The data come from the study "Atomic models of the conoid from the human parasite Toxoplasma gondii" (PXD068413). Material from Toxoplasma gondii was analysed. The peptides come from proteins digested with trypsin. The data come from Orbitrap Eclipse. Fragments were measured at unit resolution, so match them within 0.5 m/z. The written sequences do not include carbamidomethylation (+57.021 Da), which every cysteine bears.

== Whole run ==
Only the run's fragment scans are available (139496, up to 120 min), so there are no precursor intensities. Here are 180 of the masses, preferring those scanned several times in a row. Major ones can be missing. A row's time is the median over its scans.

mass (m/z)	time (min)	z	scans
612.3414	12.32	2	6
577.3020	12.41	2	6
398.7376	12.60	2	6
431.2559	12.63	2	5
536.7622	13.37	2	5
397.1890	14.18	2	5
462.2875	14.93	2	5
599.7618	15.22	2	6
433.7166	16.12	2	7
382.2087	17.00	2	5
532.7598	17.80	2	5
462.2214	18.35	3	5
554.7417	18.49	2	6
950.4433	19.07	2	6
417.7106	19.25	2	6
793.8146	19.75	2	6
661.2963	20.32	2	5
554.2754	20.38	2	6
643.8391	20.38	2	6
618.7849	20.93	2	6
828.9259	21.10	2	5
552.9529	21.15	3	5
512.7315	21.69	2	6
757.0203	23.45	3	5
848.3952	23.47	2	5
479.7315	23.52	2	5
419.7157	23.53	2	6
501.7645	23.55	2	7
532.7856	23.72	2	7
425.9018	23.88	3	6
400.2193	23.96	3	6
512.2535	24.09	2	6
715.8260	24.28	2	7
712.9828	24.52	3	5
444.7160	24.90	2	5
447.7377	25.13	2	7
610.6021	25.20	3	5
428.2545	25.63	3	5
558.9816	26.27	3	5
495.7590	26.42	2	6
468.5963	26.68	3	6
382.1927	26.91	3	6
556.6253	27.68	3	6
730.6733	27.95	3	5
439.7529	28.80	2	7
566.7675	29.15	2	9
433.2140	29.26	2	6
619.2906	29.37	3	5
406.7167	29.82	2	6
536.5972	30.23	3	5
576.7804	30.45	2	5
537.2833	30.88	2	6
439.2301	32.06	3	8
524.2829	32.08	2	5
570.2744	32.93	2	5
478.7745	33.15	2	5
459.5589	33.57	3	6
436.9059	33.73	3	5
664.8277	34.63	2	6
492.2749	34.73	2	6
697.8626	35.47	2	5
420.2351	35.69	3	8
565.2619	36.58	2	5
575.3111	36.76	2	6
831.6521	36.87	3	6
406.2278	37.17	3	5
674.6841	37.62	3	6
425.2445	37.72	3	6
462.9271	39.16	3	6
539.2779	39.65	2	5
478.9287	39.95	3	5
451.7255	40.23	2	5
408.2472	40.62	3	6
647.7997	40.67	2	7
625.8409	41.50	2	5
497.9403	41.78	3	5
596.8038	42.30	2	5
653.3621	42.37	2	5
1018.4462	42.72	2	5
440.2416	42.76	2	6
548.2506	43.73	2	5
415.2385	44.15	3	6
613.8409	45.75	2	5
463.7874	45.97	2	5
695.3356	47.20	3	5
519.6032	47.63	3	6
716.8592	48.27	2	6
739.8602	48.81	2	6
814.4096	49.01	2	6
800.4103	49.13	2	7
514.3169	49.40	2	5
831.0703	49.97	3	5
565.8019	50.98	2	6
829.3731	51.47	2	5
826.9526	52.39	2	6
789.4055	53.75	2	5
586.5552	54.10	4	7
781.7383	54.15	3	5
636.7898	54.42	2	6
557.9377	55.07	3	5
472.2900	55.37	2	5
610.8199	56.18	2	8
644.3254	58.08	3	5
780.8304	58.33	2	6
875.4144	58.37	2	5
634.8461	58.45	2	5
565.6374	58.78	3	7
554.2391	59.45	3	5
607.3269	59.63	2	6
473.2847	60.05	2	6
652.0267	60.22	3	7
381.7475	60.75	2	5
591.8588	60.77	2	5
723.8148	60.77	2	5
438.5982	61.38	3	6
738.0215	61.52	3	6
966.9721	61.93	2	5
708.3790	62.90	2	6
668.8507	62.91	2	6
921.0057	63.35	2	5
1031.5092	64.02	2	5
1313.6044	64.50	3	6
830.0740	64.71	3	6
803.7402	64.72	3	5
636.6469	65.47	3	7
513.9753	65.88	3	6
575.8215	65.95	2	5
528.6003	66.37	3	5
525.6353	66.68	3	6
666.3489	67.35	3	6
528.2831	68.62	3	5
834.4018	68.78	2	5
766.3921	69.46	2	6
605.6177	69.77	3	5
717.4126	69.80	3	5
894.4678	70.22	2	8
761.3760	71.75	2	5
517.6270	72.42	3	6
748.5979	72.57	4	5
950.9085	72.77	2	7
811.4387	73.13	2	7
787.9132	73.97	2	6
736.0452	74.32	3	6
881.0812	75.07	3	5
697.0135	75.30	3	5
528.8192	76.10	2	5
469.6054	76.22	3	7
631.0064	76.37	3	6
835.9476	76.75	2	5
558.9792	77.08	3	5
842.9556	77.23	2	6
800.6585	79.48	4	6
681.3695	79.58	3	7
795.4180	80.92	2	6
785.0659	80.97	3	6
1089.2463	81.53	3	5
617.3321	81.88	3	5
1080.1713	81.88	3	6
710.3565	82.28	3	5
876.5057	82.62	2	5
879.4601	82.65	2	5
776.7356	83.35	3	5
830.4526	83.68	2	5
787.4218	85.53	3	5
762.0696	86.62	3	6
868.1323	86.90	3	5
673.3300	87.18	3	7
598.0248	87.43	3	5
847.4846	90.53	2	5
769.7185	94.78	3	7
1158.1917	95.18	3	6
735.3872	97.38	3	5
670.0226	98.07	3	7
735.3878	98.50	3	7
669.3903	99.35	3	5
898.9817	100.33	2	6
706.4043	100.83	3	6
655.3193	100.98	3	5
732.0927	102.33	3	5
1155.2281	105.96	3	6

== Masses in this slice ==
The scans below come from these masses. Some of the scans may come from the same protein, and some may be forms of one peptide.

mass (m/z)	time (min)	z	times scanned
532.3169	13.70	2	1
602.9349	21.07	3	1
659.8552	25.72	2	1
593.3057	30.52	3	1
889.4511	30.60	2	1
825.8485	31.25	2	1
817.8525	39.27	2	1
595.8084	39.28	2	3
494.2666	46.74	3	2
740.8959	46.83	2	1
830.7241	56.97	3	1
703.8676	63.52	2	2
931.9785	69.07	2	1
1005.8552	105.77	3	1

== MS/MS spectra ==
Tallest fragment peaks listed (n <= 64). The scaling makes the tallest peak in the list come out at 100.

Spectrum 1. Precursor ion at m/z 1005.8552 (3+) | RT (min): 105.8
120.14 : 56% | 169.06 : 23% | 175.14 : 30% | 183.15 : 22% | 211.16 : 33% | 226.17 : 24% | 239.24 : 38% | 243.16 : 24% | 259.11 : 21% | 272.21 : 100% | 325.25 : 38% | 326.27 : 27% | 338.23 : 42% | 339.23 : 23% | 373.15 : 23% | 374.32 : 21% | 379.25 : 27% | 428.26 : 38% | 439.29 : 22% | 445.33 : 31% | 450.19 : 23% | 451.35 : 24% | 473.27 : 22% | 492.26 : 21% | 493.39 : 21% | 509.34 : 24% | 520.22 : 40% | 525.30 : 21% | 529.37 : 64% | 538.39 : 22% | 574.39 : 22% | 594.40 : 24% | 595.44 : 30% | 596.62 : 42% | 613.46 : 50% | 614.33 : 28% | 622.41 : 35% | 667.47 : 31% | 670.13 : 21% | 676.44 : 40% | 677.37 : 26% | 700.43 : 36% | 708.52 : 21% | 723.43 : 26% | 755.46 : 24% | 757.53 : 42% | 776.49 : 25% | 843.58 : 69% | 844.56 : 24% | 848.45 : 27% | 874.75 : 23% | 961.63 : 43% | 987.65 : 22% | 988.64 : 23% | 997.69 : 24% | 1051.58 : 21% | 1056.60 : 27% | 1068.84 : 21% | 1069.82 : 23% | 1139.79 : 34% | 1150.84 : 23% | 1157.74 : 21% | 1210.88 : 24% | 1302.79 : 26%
Match: LPSGGPLPELFTFSQLELQNM[+15.9949]SPAAQVK, strong, 90%
Source protein: Cell-cycle-associated protein kinase GSK, putative (TGME49_265330, A0A125YY77)
Annotation: y3 at 374.32, y4 at 445.33, y6 at 613.46, y7 at 700.43, y23(2+) at 1302.79, b2 at 211.16, b6 at 509.34, b7 at 622.41, b9 at 848.45, b10 at 961.63, y4-17 at 428.26, y6-18 at 595.44, a2 at 183.15, a7 at 594.40, imm(F) at 120.14

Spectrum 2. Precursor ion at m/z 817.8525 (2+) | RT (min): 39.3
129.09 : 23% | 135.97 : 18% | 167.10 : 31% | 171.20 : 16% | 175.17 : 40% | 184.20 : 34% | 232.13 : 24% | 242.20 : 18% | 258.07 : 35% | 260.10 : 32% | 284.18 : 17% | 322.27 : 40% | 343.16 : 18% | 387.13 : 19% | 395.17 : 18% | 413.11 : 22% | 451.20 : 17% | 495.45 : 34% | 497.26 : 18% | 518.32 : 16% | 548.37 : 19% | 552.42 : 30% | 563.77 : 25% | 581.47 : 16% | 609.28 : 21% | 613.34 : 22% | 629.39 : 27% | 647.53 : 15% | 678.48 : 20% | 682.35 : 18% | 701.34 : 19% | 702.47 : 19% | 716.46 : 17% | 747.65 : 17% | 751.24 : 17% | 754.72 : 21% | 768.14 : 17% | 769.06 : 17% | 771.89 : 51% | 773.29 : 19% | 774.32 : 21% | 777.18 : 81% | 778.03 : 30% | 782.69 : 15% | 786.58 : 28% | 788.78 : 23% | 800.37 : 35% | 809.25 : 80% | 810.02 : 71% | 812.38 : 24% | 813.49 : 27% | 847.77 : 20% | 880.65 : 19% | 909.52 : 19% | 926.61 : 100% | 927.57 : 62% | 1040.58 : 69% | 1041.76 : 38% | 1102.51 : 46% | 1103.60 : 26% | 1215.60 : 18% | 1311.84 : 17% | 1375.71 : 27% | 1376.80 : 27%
Match: QMSTM[+15.9949]NPNYTEFR, very strong, 98%
Source protein: Cell-cycle-associated protein kinase GSK, putative (TGME49_265330, A0A125YY77)
Annotation: y1 at 175.17, y2 at 322.27, y3 at 451.20, y4 at 552.42, y7 at 926.61, y8 at 1040.58, y11 at 1375.71, b2 at 260.10, y7-17 at 909.52, b2-18 at 242.20, a2 at 232.13, p-18(2+) at 809.25, y7+i at 927.57, y8+i at 1041.76, y11+i at 1376.80

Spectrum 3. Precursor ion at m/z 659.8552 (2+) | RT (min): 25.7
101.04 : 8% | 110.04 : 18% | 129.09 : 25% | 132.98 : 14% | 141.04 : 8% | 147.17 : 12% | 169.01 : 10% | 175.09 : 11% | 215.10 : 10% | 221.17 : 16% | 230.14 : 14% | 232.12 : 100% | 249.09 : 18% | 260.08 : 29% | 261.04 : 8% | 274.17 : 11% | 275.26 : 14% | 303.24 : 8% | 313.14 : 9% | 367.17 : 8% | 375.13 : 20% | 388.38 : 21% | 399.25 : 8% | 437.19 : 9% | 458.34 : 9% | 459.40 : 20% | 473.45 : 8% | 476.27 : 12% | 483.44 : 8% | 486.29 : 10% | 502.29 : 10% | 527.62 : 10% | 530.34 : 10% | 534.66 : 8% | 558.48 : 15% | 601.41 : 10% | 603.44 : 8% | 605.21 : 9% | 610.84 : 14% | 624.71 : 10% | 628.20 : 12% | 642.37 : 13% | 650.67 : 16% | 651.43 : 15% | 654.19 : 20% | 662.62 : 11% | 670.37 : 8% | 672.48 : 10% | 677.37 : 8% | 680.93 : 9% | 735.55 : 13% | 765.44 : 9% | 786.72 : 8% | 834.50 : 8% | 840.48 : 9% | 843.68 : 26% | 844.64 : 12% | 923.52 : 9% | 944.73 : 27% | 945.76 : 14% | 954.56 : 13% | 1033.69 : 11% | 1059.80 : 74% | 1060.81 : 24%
Match: CVDTGEVVAIKK, very strong, 99%
Source protein: Cell-cycle-associated protein kinase GSK, putative (TGME49_265330, A0A125YY77)
Annotation: y1 at 147.17, y2 at 275.26, y3 at 388.38, y4 at 459.40, y5 at 558.48, y7 at 786.72, y8 at 843.68, y9 at 944.73, y10 at 1059.80, y10(2+) at 530.34, b2 at 260.08, b3 at 375.13, b4 at 476.27, y1-18 at 129.09, b4-18 at 458.34, a1 at 132.98, a2 at 232.12, y8+i at 844.64, y9+i at 945.76, y10+i at 1060.81

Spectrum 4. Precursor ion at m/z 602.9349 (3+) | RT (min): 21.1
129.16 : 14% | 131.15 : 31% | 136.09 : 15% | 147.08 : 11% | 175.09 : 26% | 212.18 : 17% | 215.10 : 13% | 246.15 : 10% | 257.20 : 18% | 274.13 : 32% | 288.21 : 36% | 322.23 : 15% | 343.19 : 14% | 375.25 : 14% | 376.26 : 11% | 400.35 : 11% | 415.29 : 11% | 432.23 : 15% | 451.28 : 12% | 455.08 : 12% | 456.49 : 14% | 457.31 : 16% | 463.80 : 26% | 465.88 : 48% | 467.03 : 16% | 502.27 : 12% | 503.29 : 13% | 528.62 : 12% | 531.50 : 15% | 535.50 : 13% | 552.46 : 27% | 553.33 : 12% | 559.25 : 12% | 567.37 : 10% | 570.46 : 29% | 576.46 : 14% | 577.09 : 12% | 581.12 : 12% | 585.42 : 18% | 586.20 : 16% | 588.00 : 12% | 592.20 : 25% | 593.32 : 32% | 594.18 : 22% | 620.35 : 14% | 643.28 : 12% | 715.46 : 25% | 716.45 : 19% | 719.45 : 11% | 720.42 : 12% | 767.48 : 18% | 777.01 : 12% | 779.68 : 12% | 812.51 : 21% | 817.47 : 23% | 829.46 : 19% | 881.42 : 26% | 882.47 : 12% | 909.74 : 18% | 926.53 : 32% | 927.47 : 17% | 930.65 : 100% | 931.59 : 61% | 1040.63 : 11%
Compared with scan 2, this peptide measures about 172.09 Da heavier. Shared peaks include scan 2's y1, y2, y3, y4, y7 and y8.
Match: RQM[+15.9949]STM[+15.9949]NPNYTEFR, very strong, 99%
Source protein: Cell-cycle-associated protein kinase GSK, putative (TGME49_265330, A0A125YY77)
Annotation: y1 at 175.09, y2 at 322.23, y3 at 451.28, y4 at 552.46, y5 at 715.46, y6 at 829.46, y7 at 926.53, y7(2+) at 463.80, y8 at 1040.63, b5 at 620.35, b6 at 767.48, b7 at 881.42, b4-17 at 502.27, a1 at 129.16, a2 at 257.20, b3-17 or y6(2+) at 415.29, b3 or b7-18(2+) at 432.23, imm(Y) at 136.09, y4+i at 553.33, b7+i at 882.47, y7+i at 927.47

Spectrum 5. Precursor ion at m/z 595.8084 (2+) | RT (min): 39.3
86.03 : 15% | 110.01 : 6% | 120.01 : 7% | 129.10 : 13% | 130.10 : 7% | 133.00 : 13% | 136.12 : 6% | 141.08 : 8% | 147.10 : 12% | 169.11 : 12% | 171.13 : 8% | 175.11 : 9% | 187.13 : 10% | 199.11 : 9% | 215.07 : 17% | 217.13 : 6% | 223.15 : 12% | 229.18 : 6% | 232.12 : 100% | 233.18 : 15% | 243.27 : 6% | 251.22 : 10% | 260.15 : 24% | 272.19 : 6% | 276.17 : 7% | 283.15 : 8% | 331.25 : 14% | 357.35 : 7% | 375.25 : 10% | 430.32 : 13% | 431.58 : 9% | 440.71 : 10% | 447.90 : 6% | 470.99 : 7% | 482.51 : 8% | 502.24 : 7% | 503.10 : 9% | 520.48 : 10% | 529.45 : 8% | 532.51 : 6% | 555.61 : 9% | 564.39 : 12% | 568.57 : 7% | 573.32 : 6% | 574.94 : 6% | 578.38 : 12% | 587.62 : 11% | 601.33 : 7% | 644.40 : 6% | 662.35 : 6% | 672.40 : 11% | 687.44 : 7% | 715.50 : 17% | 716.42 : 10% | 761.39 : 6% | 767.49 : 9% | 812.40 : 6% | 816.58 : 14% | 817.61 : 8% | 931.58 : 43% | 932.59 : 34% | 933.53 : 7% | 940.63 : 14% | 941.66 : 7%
Relative to scan 3, this peptide measures about 128.09 Da lighter. The peaks in common include that scan's b3 and y1. Shifted by that mass: that scan's y4 to 331.25 (y3 here), y5 to 430.32 (y4 here), y8 to 715.50 (y7 here), y9 to 816.58 (y8 here), y10 to 931.58 (y9 here).
Match: CVDTGEVVAIK, very strong, 99%
Source protein: Cell-cycle-associated protein kinase GSK, putative (TGME49_265330, A0A125YY77)
Annotation: y1 at 147.10, y3 at 331.25, y4 at 430.32, y5 at 529.45, y7 at 715.50, y8 at 816.58, y9 at 931.58, b3 at 375.25, b6 at 662.35, b7 at 761.39, y1-18 at 129.10, y2-17 at 243.27, b6-18 at 644.40, a1 at 133.00, a2 at 232.12, b2 or y2 at 260.15, imm(L/I) at 86.03, y7+i at 716.42, y8+i at 817.61

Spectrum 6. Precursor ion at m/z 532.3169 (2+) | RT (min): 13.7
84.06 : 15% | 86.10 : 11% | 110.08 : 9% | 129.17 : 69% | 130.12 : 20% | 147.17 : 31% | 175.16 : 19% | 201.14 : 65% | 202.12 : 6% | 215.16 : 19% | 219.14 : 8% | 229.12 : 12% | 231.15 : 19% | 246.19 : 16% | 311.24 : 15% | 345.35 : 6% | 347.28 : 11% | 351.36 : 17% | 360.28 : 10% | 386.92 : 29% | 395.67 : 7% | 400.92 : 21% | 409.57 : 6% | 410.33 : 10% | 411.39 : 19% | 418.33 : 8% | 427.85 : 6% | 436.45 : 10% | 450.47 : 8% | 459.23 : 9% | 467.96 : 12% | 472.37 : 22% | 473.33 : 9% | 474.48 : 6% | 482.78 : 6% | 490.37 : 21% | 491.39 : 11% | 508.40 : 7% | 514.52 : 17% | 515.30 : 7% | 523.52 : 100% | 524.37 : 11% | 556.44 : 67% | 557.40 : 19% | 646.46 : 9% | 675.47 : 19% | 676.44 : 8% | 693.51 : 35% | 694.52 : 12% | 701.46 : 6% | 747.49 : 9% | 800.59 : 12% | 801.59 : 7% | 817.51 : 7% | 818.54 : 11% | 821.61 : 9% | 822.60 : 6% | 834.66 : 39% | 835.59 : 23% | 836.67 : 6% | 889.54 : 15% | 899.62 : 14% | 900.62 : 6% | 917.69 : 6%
Match: ELKHPNVVK, very strong, 99%
Source protein: Cell-cycle-associated protein kinase GSK, putative (TGME49_265330, A0A125YY77)
Annotation: y1 at 147.17, y2 at 246.19, y3 at 345.35, y4 at 459.23, y5 at 556.44, y6 at 693.51, y6(2+) at 347.28, y7 at 821.61, y7(2+) at 411.39, y8(2+) at 467.96, b4 at 508.40, b7 at 818.54, y1-18 at 129.17, y2-17 at 229.12, b4-18 at 490.37, b6-18 at 701.46, b7-18 at 800.59, b8-18 at 899.62, a2 at 215.16, p-18(2+) at 523.52, imm(L/I) at 86.10, imm(H) at 110.08, y5+i at 557.40, y6+i at 694.52, y7+i at 822.60

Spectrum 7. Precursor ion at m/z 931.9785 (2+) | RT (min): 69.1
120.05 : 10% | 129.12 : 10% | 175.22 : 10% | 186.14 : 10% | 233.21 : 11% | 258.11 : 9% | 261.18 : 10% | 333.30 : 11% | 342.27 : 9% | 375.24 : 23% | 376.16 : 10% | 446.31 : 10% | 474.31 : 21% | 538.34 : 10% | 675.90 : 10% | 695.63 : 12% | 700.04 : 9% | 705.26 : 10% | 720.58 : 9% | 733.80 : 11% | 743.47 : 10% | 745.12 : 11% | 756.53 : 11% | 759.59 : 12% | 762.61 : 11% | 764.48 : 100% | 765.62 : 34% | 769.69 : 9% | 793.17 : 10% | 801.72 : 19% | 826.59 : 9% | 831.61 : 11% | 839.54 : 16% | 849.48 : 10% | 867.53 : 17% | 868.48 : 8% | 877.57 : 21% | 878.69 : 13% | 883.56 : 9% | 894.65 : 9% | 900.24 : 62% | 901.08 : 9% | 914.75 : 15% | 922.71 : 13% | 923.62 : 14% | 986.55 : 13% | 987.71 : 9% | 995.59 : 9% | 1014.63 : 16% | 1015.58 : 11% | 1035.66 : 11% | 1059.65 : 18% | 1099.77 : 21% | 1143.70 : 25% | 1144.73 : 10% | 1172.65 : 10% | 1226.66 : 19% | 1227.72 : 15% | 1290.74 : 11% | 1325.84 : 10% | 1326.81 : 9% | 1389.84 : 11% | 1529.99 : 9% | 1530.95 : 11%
Match: FLNVVM[+15.9949]EHIPETVYR, very strong, 99%
Source protein: Cell-cycle-associated protein kinase GSK, putative (TGME49_265330, A0A125YY77)
Annotation: y1 at 175.22, y4 at 538.34, y6 at 764.48, y7 at 877.57, y8 at 1014.63, y9 at 1143.70, y10 at 1290.74, y11 at 1389.84, y11(2+) at 695.63, y12(2+) at 745.12, b2 at 261.18, b3 at 375.24, b4 at 474.31, b6 at 720.58, b7 at 849.48, b8 at 986.55, b9 at 1099.77, b11 at 1325.84, a2 at 233.21, a4 at 446.31, y6+i at 765.62, y7+i at 878.69, b8+i at 987.71, y8+i at 1015.58, y9+i at 1144.73, b11+i at 1326.81

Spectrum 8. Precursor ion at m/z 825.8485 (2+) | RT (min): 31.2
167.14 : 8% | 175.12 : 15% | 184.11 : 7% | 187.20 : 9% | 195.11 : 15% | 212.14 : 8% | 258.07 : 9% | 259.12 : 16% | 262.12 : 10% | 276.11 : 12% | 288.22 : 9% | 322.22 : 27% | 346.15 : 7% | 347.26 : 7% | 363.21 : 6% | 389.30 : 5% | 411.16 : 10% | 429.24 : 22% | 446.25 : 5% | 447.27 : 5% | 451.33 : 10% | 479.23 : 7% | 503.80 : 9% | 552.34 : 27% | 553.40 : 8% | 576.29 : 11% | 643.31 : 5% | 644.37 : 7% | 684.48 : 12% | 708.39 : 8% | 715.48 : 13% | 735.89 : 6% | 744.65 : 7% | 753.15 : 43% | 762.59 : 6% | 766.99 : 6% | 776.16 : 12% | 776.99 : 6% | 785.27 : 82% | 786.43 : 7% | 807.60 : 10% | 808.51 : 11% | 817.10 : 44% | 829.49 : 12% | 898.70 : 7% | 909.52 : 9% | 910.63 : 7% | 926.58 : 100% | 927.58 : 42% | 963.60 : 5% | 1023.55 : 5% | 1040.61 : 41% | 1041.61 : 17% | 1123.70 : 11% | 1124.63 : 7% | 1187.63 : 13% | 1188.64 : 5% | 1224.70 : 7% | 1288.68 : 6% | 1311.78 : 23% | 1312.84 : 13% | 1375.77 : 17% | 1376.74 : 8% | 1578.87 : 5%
Relative to scan 2, this peptide measures about 15.99 Da heavier. The peaks in common include that scan's y1, y2, y3, y4, y7, y8 and y11. Moved by the same mass: that scan's b2 to 276.11.
Match: QM[+15.9949]STM[+15.9949]NPNYTEFR, very strong, 99%
Source protein: Cell-cycle-associated protein kinase GSK, putative (TGME49_265330, A0A125YY77)
Annotation: y1 at 175.12, y2 at 322.22, y3 at 451.33, y4 at 552.34, y5 at 715.48, y6 at 829.49, y7 at 926.58, y8 at 1040.61, y9 at 1187.63, y10 at 1288.68, y11 at 1375.77, b2 at 276.11, b3 at 363.21, y7-17 at 909.52, y8-17 at 1023.55, y12-18(2+) at 753.15, b2-18 at 258.07, b2-17 at 259.12, b3-17 at 346.15, b4-18 at 446.25, b4-17 at 447.27, b6-17 at 708.39, p-18(2+) at 817.10, y4+i at 553.40, y7+i at 927.58, y8+i at 1041.61, y9+i at 1188.64, y11+i at 1376.74

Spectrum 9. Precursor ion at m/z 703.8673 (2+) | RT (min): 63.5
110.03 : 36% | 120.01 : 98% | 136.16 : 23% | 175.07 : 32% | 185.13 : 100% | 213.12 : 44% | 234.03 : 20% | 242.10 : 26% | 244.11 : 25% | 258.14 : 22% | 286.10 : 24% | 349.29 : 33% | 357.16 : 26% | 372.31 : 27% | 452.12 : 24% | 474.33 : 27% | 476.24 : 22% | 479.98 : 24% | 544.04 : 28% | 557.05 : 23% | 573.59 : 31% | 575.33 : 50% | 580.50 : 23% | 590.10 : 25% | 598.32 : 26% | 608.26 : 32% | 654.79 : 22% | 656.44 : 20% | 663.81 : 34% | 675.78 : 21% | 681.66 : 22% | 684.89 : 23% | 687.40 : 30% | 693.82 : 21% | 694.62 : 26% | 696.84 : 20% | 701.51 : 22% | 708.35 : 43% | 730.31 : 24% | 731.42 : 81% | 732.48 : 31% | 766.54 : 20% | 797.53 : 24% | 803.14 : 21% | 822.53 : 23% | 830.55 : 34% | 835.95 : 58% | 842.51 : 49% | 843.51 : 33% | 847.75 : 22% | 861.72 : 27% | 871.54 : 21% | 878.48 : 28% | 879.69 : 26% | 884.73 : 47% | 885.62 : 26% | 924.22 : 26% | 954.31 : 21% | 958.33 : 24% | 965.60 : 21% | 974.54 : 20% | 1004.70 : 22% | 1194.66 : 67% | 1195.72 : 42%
Match: VLGN[+0.9840]GSFGVVTEAR, strong, 95%
Source protein: Cell-cycle-associated protein kinase GSK, putative (TGME49_265330, A0A125YY77)
Annotation: y1 at 175.07, y4 at 476.24, y5 at 575.33, y7 at 731.42, y8 at 878.48, y9 at 965.60, y12 at 1194.66, b2 at 213.12, y6-18 at 656.44, a2 at 185.13, y3-18 or a4 at 357.16, imm(F) at 120.01, y7+i at 732.48, y12+i at 1195.72

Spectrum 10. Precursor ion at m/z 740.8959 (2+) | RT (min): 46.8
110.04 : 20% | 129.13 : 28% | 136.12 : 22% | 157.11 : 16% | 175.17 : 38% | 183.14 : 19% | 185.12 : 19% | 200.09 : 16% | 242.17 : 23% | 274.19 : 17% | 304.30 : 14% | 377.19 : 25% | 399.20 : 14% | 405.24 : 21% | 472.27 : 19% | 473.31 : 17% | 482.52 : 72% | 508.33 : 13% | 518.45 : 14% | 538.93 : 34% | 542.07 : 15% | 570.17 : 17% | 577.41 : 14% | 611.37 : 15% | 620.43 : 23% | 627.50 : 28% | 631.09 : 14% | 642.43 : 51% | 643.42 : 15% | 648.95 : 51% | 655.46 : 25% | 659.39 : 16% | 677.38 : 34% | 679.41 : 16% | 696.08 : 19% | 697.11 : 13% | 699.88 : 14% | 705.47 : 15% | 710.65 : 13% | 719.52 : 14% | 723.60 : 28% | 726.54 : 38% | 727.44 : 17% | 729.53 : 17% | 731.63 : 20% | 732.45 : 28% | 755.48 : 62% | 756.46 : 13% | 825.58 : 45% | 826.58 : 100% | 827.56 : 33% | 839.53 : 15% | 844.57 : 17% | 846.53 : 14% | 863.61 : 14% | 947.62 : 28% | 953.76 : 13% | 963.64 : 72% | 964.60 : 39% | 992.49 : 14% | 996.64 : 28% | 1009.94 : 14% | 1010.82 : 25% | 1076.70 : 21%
Match: ALGYLHALGICHR, very strong, 99%
Source protein: Cell-cycle-associated protein kinase GSK, putative (TGME49_265330, A0A125YY77)
Annotation: y1 at 175.17, y3 at 472.27, y5 at 642.43, y6 at 755.48, y7 at 826.58, y8 at 963.64, y8(2+) at 482.52, y9 at 1076.70, y9(2+) at 538.93, y10(2+) at 620.43, y11(2+) at 648.95, y12(2+) at 705.47, b2 at 185.12, b3 at 242.17, b4 at 405.24, b5 at 518.45, b6 at 655.46, b7 at 726.54, b8 at 839.53, a6 at 627.50, y1-18 or a2 at 157.11, imm(H) at 110.04, imm(Y) at 136.12, y5+i at 643.42, b7+i at 727.44, y6+i at 756.46, y7+i at 827.56, y8+i at 964.60

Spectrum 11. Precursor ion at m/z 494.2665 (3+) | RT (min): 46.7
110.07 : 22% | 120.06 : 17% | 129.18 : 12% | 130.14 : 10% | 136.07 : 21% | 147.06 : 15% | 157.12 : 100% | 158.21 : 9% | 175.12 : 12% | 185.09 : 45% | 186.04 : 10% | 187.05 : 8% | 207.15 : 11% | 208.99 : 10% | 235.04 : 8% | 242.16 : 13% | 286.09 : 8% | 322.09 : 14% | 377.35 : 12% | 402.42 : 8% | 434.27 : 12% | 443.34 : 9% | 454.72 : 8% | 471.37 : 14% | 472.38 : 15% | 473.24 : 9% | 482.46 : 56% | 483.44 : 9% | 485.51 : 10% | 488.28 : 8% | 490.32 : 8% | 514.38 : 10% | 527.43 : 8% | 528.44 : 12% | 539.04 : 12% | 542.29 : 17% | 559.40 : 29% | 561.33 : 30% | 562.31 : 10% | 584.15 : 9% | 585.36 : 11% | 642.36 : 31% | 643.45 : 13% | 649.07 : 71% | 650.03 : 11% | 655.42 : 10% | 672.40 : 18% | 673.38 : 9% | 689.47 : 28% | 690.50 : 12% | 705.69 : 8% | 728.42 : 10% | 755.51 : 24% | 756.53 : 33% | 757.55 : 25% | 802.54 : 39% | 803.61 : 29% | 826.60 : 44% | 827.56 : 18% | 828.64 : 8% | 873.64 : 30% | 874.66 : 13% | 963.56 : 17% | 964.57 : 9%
The same neutral mass as scan 10, in a different charge state and at about the same time. Recurring here: that scan's y5, y6, y7, y8, y8(2+), y9(2+), y11(2+) and y12(2+).
Match: ALGYLHALGICHR, very strong, 99%
Source protein: Cell-cycle-associated protein kinase GSK, putative (TGME49_265330, A0A125YY77)
Annotation: y1 at 175.12, y3 at 472.38, y4 at 585.36, y5 at 642.36, y6 at 755.51, y7 at 826.60, y8 at 963.56, y8(2+) at 482.46, y9(2+) at 539.04, y11(2+) at 649.07, y12(2+) at 705.69, b2 at 185.09, b3 at 242.16, b6 at 655.42, a5 at 490.32, a2 or y1-18 at 157.12, imm(H) at 110.07, imm(Y) at 136.07, y5+i at 643.45, y7+i at 827.56, y8+i at 964.57

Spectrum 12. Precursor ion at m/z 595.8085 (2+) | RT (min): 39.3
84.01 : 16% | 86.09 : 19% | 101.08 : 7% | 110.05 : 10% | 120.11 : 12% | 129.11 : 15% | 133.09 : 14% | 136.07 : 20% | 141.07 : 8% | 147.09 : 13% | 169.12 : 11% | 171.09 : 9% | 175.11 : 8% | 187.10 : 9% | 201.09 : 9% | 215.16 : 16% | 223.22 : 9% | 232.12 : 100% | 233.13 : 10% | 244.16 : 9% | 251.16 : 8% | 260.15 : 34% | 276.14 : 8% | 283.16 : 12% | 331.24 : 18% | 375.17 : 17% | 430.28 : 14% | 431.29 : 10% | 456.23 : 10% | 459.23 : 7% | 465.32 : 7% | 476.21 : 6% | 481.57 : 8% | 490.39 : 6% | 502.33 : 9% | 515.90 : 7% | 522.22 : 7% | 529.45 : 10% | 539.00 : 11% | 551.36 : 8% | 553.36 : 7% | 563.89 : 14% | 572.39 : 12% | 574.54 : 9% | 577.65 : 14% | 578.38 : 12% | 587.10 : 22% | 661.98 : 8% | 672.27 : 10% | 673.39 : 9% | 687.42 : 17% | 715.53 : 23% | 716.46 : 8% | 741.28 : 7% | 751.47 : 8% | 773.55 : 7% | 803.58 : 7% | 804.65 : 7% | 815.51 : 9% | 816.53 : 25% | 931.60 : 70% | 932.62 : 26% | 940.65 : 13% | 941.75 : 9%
Same precursor as scan 5 and at about the same time. The peaks in common include scan 5's b3, y1, y3, y4, y5, y7, y8 and y9.
Match: CVDTGEVVAIK, very strong, 99%
Source protein: Cell-cycle-associated protein kinase GSK, putative (TGME49_265330, A0A125YY77)
Annotation: y1 at 147.09, y3 at 331.24, y4 at 430.28, y5 at 529.45, y7 at 715.53, y8 at 816.53, y9 at 931.60, y10(2+) at 515.90, b3 at 375.17, b4 at 476.21, y1-18 at 129.11, b4-17 at 459.23, a1 at 133.09, a2 at 232.12, b2 or y2 at 260.15, p-18(2+) at 587.10, imm(L/I) at 86.09, y7+i at 716.46, y9+i at 932.62

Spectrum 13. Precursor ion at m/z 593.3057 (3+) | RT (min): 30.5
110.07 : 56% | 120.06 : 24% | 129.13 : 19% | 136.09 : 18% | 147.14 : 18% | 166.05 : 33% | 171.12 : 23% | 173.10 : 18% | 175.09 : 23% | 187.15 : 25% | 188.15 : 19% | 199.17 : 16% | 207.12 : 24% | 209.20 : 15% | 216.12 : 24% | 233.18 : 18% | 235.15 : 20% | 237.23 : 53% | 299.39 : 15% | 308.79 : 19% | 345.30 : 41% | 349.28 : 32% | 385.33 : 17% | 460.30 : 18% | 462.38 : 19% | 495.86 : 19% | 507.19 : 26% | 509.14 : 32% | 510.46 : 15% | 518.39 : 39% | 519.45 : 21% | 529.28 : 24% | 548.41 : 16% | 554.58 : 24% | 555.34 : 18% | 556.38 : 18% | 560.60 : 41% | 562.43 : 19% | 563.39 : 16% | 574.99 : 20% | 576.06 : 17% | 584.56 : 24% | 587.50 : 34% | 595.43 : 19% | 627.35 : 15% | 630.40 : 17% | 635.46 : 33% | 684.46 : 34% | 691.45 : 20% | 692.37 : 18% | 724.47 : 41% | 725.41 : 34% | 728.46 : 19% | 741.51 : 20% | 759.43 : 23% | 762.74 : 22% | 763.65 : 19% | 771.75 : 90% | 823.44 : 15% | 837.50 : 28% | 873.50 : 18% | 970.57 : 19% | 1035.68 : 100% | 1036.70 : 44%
Match: VHTGNPHPTLTYDIGR, very strong, 99%
Source protein: Cell-cycle-associated protein kinase GSK, putative (TGME49_265330, A0A125YY77)
Annotation: y1 at 175.09, y3 at 345.30, y4 at 460.30, y6 at 724.47, y7 at 837.50, y9 at 1035.68, y9(2+) at 518.39, y11(2+) at 635.46, y14(2+) at 771.75, y15(3+) at 560.60, b2 at 237.23, a2 at 209.20, b9-18(2+) or y12(3+) at 462.38, imm(H) at 110.07, imm(Y) at 136.09, y9+i at 1036.70

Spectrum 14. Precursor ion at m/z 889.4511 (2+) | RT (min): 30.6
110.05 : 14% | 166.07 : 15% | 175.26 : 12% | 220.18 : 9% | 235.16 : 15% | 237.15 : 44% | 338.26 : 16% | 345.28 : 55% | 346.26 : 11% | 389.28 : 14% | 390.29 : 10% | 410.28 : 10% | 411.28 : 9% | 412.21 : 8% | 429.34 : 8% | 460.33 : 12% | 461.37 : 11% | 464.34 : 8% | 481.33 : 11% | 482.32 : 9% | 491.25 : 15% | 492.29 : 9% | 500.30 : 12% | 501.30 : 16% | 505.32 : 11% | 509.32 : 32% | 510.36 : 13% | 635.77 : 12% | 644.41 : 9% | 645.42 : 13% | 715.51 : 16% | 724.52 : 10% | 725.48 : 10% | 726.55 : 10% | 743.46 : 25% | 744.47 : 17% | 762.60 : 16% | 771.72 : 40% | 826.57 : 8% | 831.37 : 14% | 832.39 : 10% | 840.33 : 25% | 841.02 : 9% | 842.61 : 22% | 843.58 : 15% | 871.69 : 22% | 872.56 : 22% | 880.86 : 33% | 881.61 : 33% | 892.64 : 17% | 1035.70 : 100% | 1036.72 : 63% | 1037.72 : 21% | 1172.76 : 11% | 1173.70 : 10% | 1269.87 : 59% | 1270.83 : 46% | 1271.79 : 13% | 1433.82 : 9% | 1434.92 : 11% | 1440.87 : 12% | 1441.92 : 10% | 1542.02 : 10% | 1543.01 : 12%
The same neutral mass as scan 13, at another charge and at about the same time. Recurring here: scan 13's b2, y1, y3, y4, y6, y9 and y14(2+).
Match: VHTGNPHPTLTYDIGR, very strong, 99%
Source protein: Cell-cycle-associated protein kinase GSK, putative (TGME49_265330, A0A125YY77)
Annotation: y1 at 175.26, y3 at 345.28, y4 at 460.33, y6 at 724.52, y9 at 1035.70, y10 at 1172.76, y11 at 1269.87, y13 at 1440.87, y14(2+) at 771.72, b2 at 237.15, b3 at 338.26, b5 at 509.32, b7 at 743.46, b13 at 1433.82, y14-18(2+) at 762.60, b2-17 at 220.18, b5-18 at 491.25, b7-18 at 725.48, a5 at 481.33, a7 at 715.51, p-18(2+) at 880.86, imm(H) at 110.05, b5+i at 510.36, y9+i at 1036.72, y10+i at 1173.70, y11+i at 1270.83, y13+i at 1441.92

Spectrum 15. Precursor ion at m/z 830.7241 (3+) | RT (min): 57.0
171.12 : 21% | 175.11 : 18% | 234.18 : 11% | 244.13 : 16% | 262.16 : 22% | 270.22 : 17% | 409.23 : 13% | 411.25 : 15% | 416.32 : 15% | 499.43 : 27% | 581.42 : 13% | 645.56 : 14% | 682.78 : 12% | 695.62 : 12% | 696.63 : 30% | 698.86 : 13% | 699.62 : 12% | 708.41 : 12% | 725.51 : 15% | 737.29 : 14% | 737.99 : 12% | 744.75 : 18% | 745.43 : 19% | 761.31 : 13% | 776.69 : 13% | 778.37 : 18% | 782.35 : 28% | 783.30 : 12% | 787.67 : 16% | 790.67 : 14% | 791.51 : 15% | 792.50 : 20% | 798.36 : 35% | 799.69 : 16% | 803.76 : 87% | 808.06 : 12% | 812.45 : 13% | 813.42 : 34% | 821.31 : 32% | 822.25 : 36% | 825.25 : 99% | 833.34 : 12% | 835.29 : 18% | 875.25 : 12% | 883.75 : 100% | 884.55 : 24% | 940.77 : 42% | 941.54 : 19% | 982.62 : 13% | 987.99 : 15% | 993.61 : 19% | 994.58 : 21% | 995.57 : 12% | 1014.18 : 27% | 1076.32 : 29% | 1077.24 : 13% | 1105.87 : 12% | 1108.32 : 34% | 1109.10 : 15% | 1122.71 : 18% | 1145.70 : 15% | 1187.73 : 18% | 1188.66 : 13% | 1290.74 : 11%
Match: QM[+15.9949]STM[+15.9949]NPNYTEFRFPDVKPR, very strong, 99%
Source protein: Cell-cycle-associated protein kinase GSK, putative (TGME49_265330, A0A125YY77)
Annotation: y1 at 175.11, y4 at 499.43, y9(2+) at 581.42, y10 at 1290.74, y11(2+) at 696.63, y12(2+) at 778.37, y13(2+) at 835.29, y14(2+) at 883.75, y15(2+) at 940.77, y16(2+) at 1014.18, y18(2+) at 1108.32, b7 at 822.25

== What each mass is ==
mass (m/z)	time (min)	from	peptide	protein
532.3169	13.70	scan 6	ELKHPNVVK	Cell-cycle-associated protein kinase GSK, putative (A0A125YY77)
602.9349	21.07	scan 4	RQM[+15.9949]STM[+15.9949]NPNYTEFR	Cell-cycle-associated protein kinase GSK, putative (A0A125YY77)
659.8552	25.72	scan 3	CVDTGEVVAIKK	Cell-cycle-associated protein kinase GSK, putative (A0A125YY77)
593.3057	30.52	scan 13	VHTGNPHPTLTYDIGR	Cell-cycle-associated protein kinase GSK, putative (A0A125YY77)
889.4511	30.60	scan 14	VHTGNPHPTLTYDIGR	Cell-cycle-associated protein kinase GSK, putative (A0A125YY77)
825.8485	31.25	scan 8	QM[+15.9949]STM[+15.9949]NPNYTEFR	Cell-cycle-associated protein kinase GSK, putative (A0A125YY77)
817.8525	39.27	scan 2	QMSTM[+15.9949]NPNYTEFR	Cell-cycle-associated protein kinase GSK, putative (A0A125YY77)
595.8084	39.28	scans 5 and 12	CVDTGEVVAIK	Cell-cycle-associated protein kinase GSK, putative (A0A125YY77)
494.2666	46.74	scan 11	ALGYLHALGICHR	Cell-cycle-associated protein kinase GSK, putative (A0A125YY77)
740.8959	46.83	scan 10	ALGYLHALGICHR	Cell-cycle-associated protein kinase GSK, putative (A0A125YY77)
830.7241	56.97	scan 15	QM[+15.9949]STM[+15.9949]NPNYTEFRFPDVKPR	Cell-cycle-associated protein kinase GSK, putative (A0A125YY77)
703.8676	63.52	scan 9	VLGN[+0.9840]GSFGVVTEAR	Cell-cycle-associated protein kinase GSK, putative (A0A125YY77)
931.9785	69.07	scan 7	FLNVVM[+15.9949]EHIPETVYR	Cell-cycle-associated protein kinase GSK, putative (A0A125YY77)
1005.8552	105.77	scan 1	LPSGGPLPELFTFSQLELQNM[+15.9949]SPAAQVK	Cell-cycle-associated protein kinase GSK, putative (A0A125YY77)

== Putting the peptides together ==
- Scans 1, 2, 3, 4, 5, 6, 7, 8, 9, 10, 11, 12, 13, 14 and 15: 11 peptides of Cell-cycle-associated protein kinase GSK, putative (TGME49_265330, A0A125YY77). These scans cover residues 36-77, 94-102, 122-136, 163-175, 274-294 and 354-381 of its 394 residues.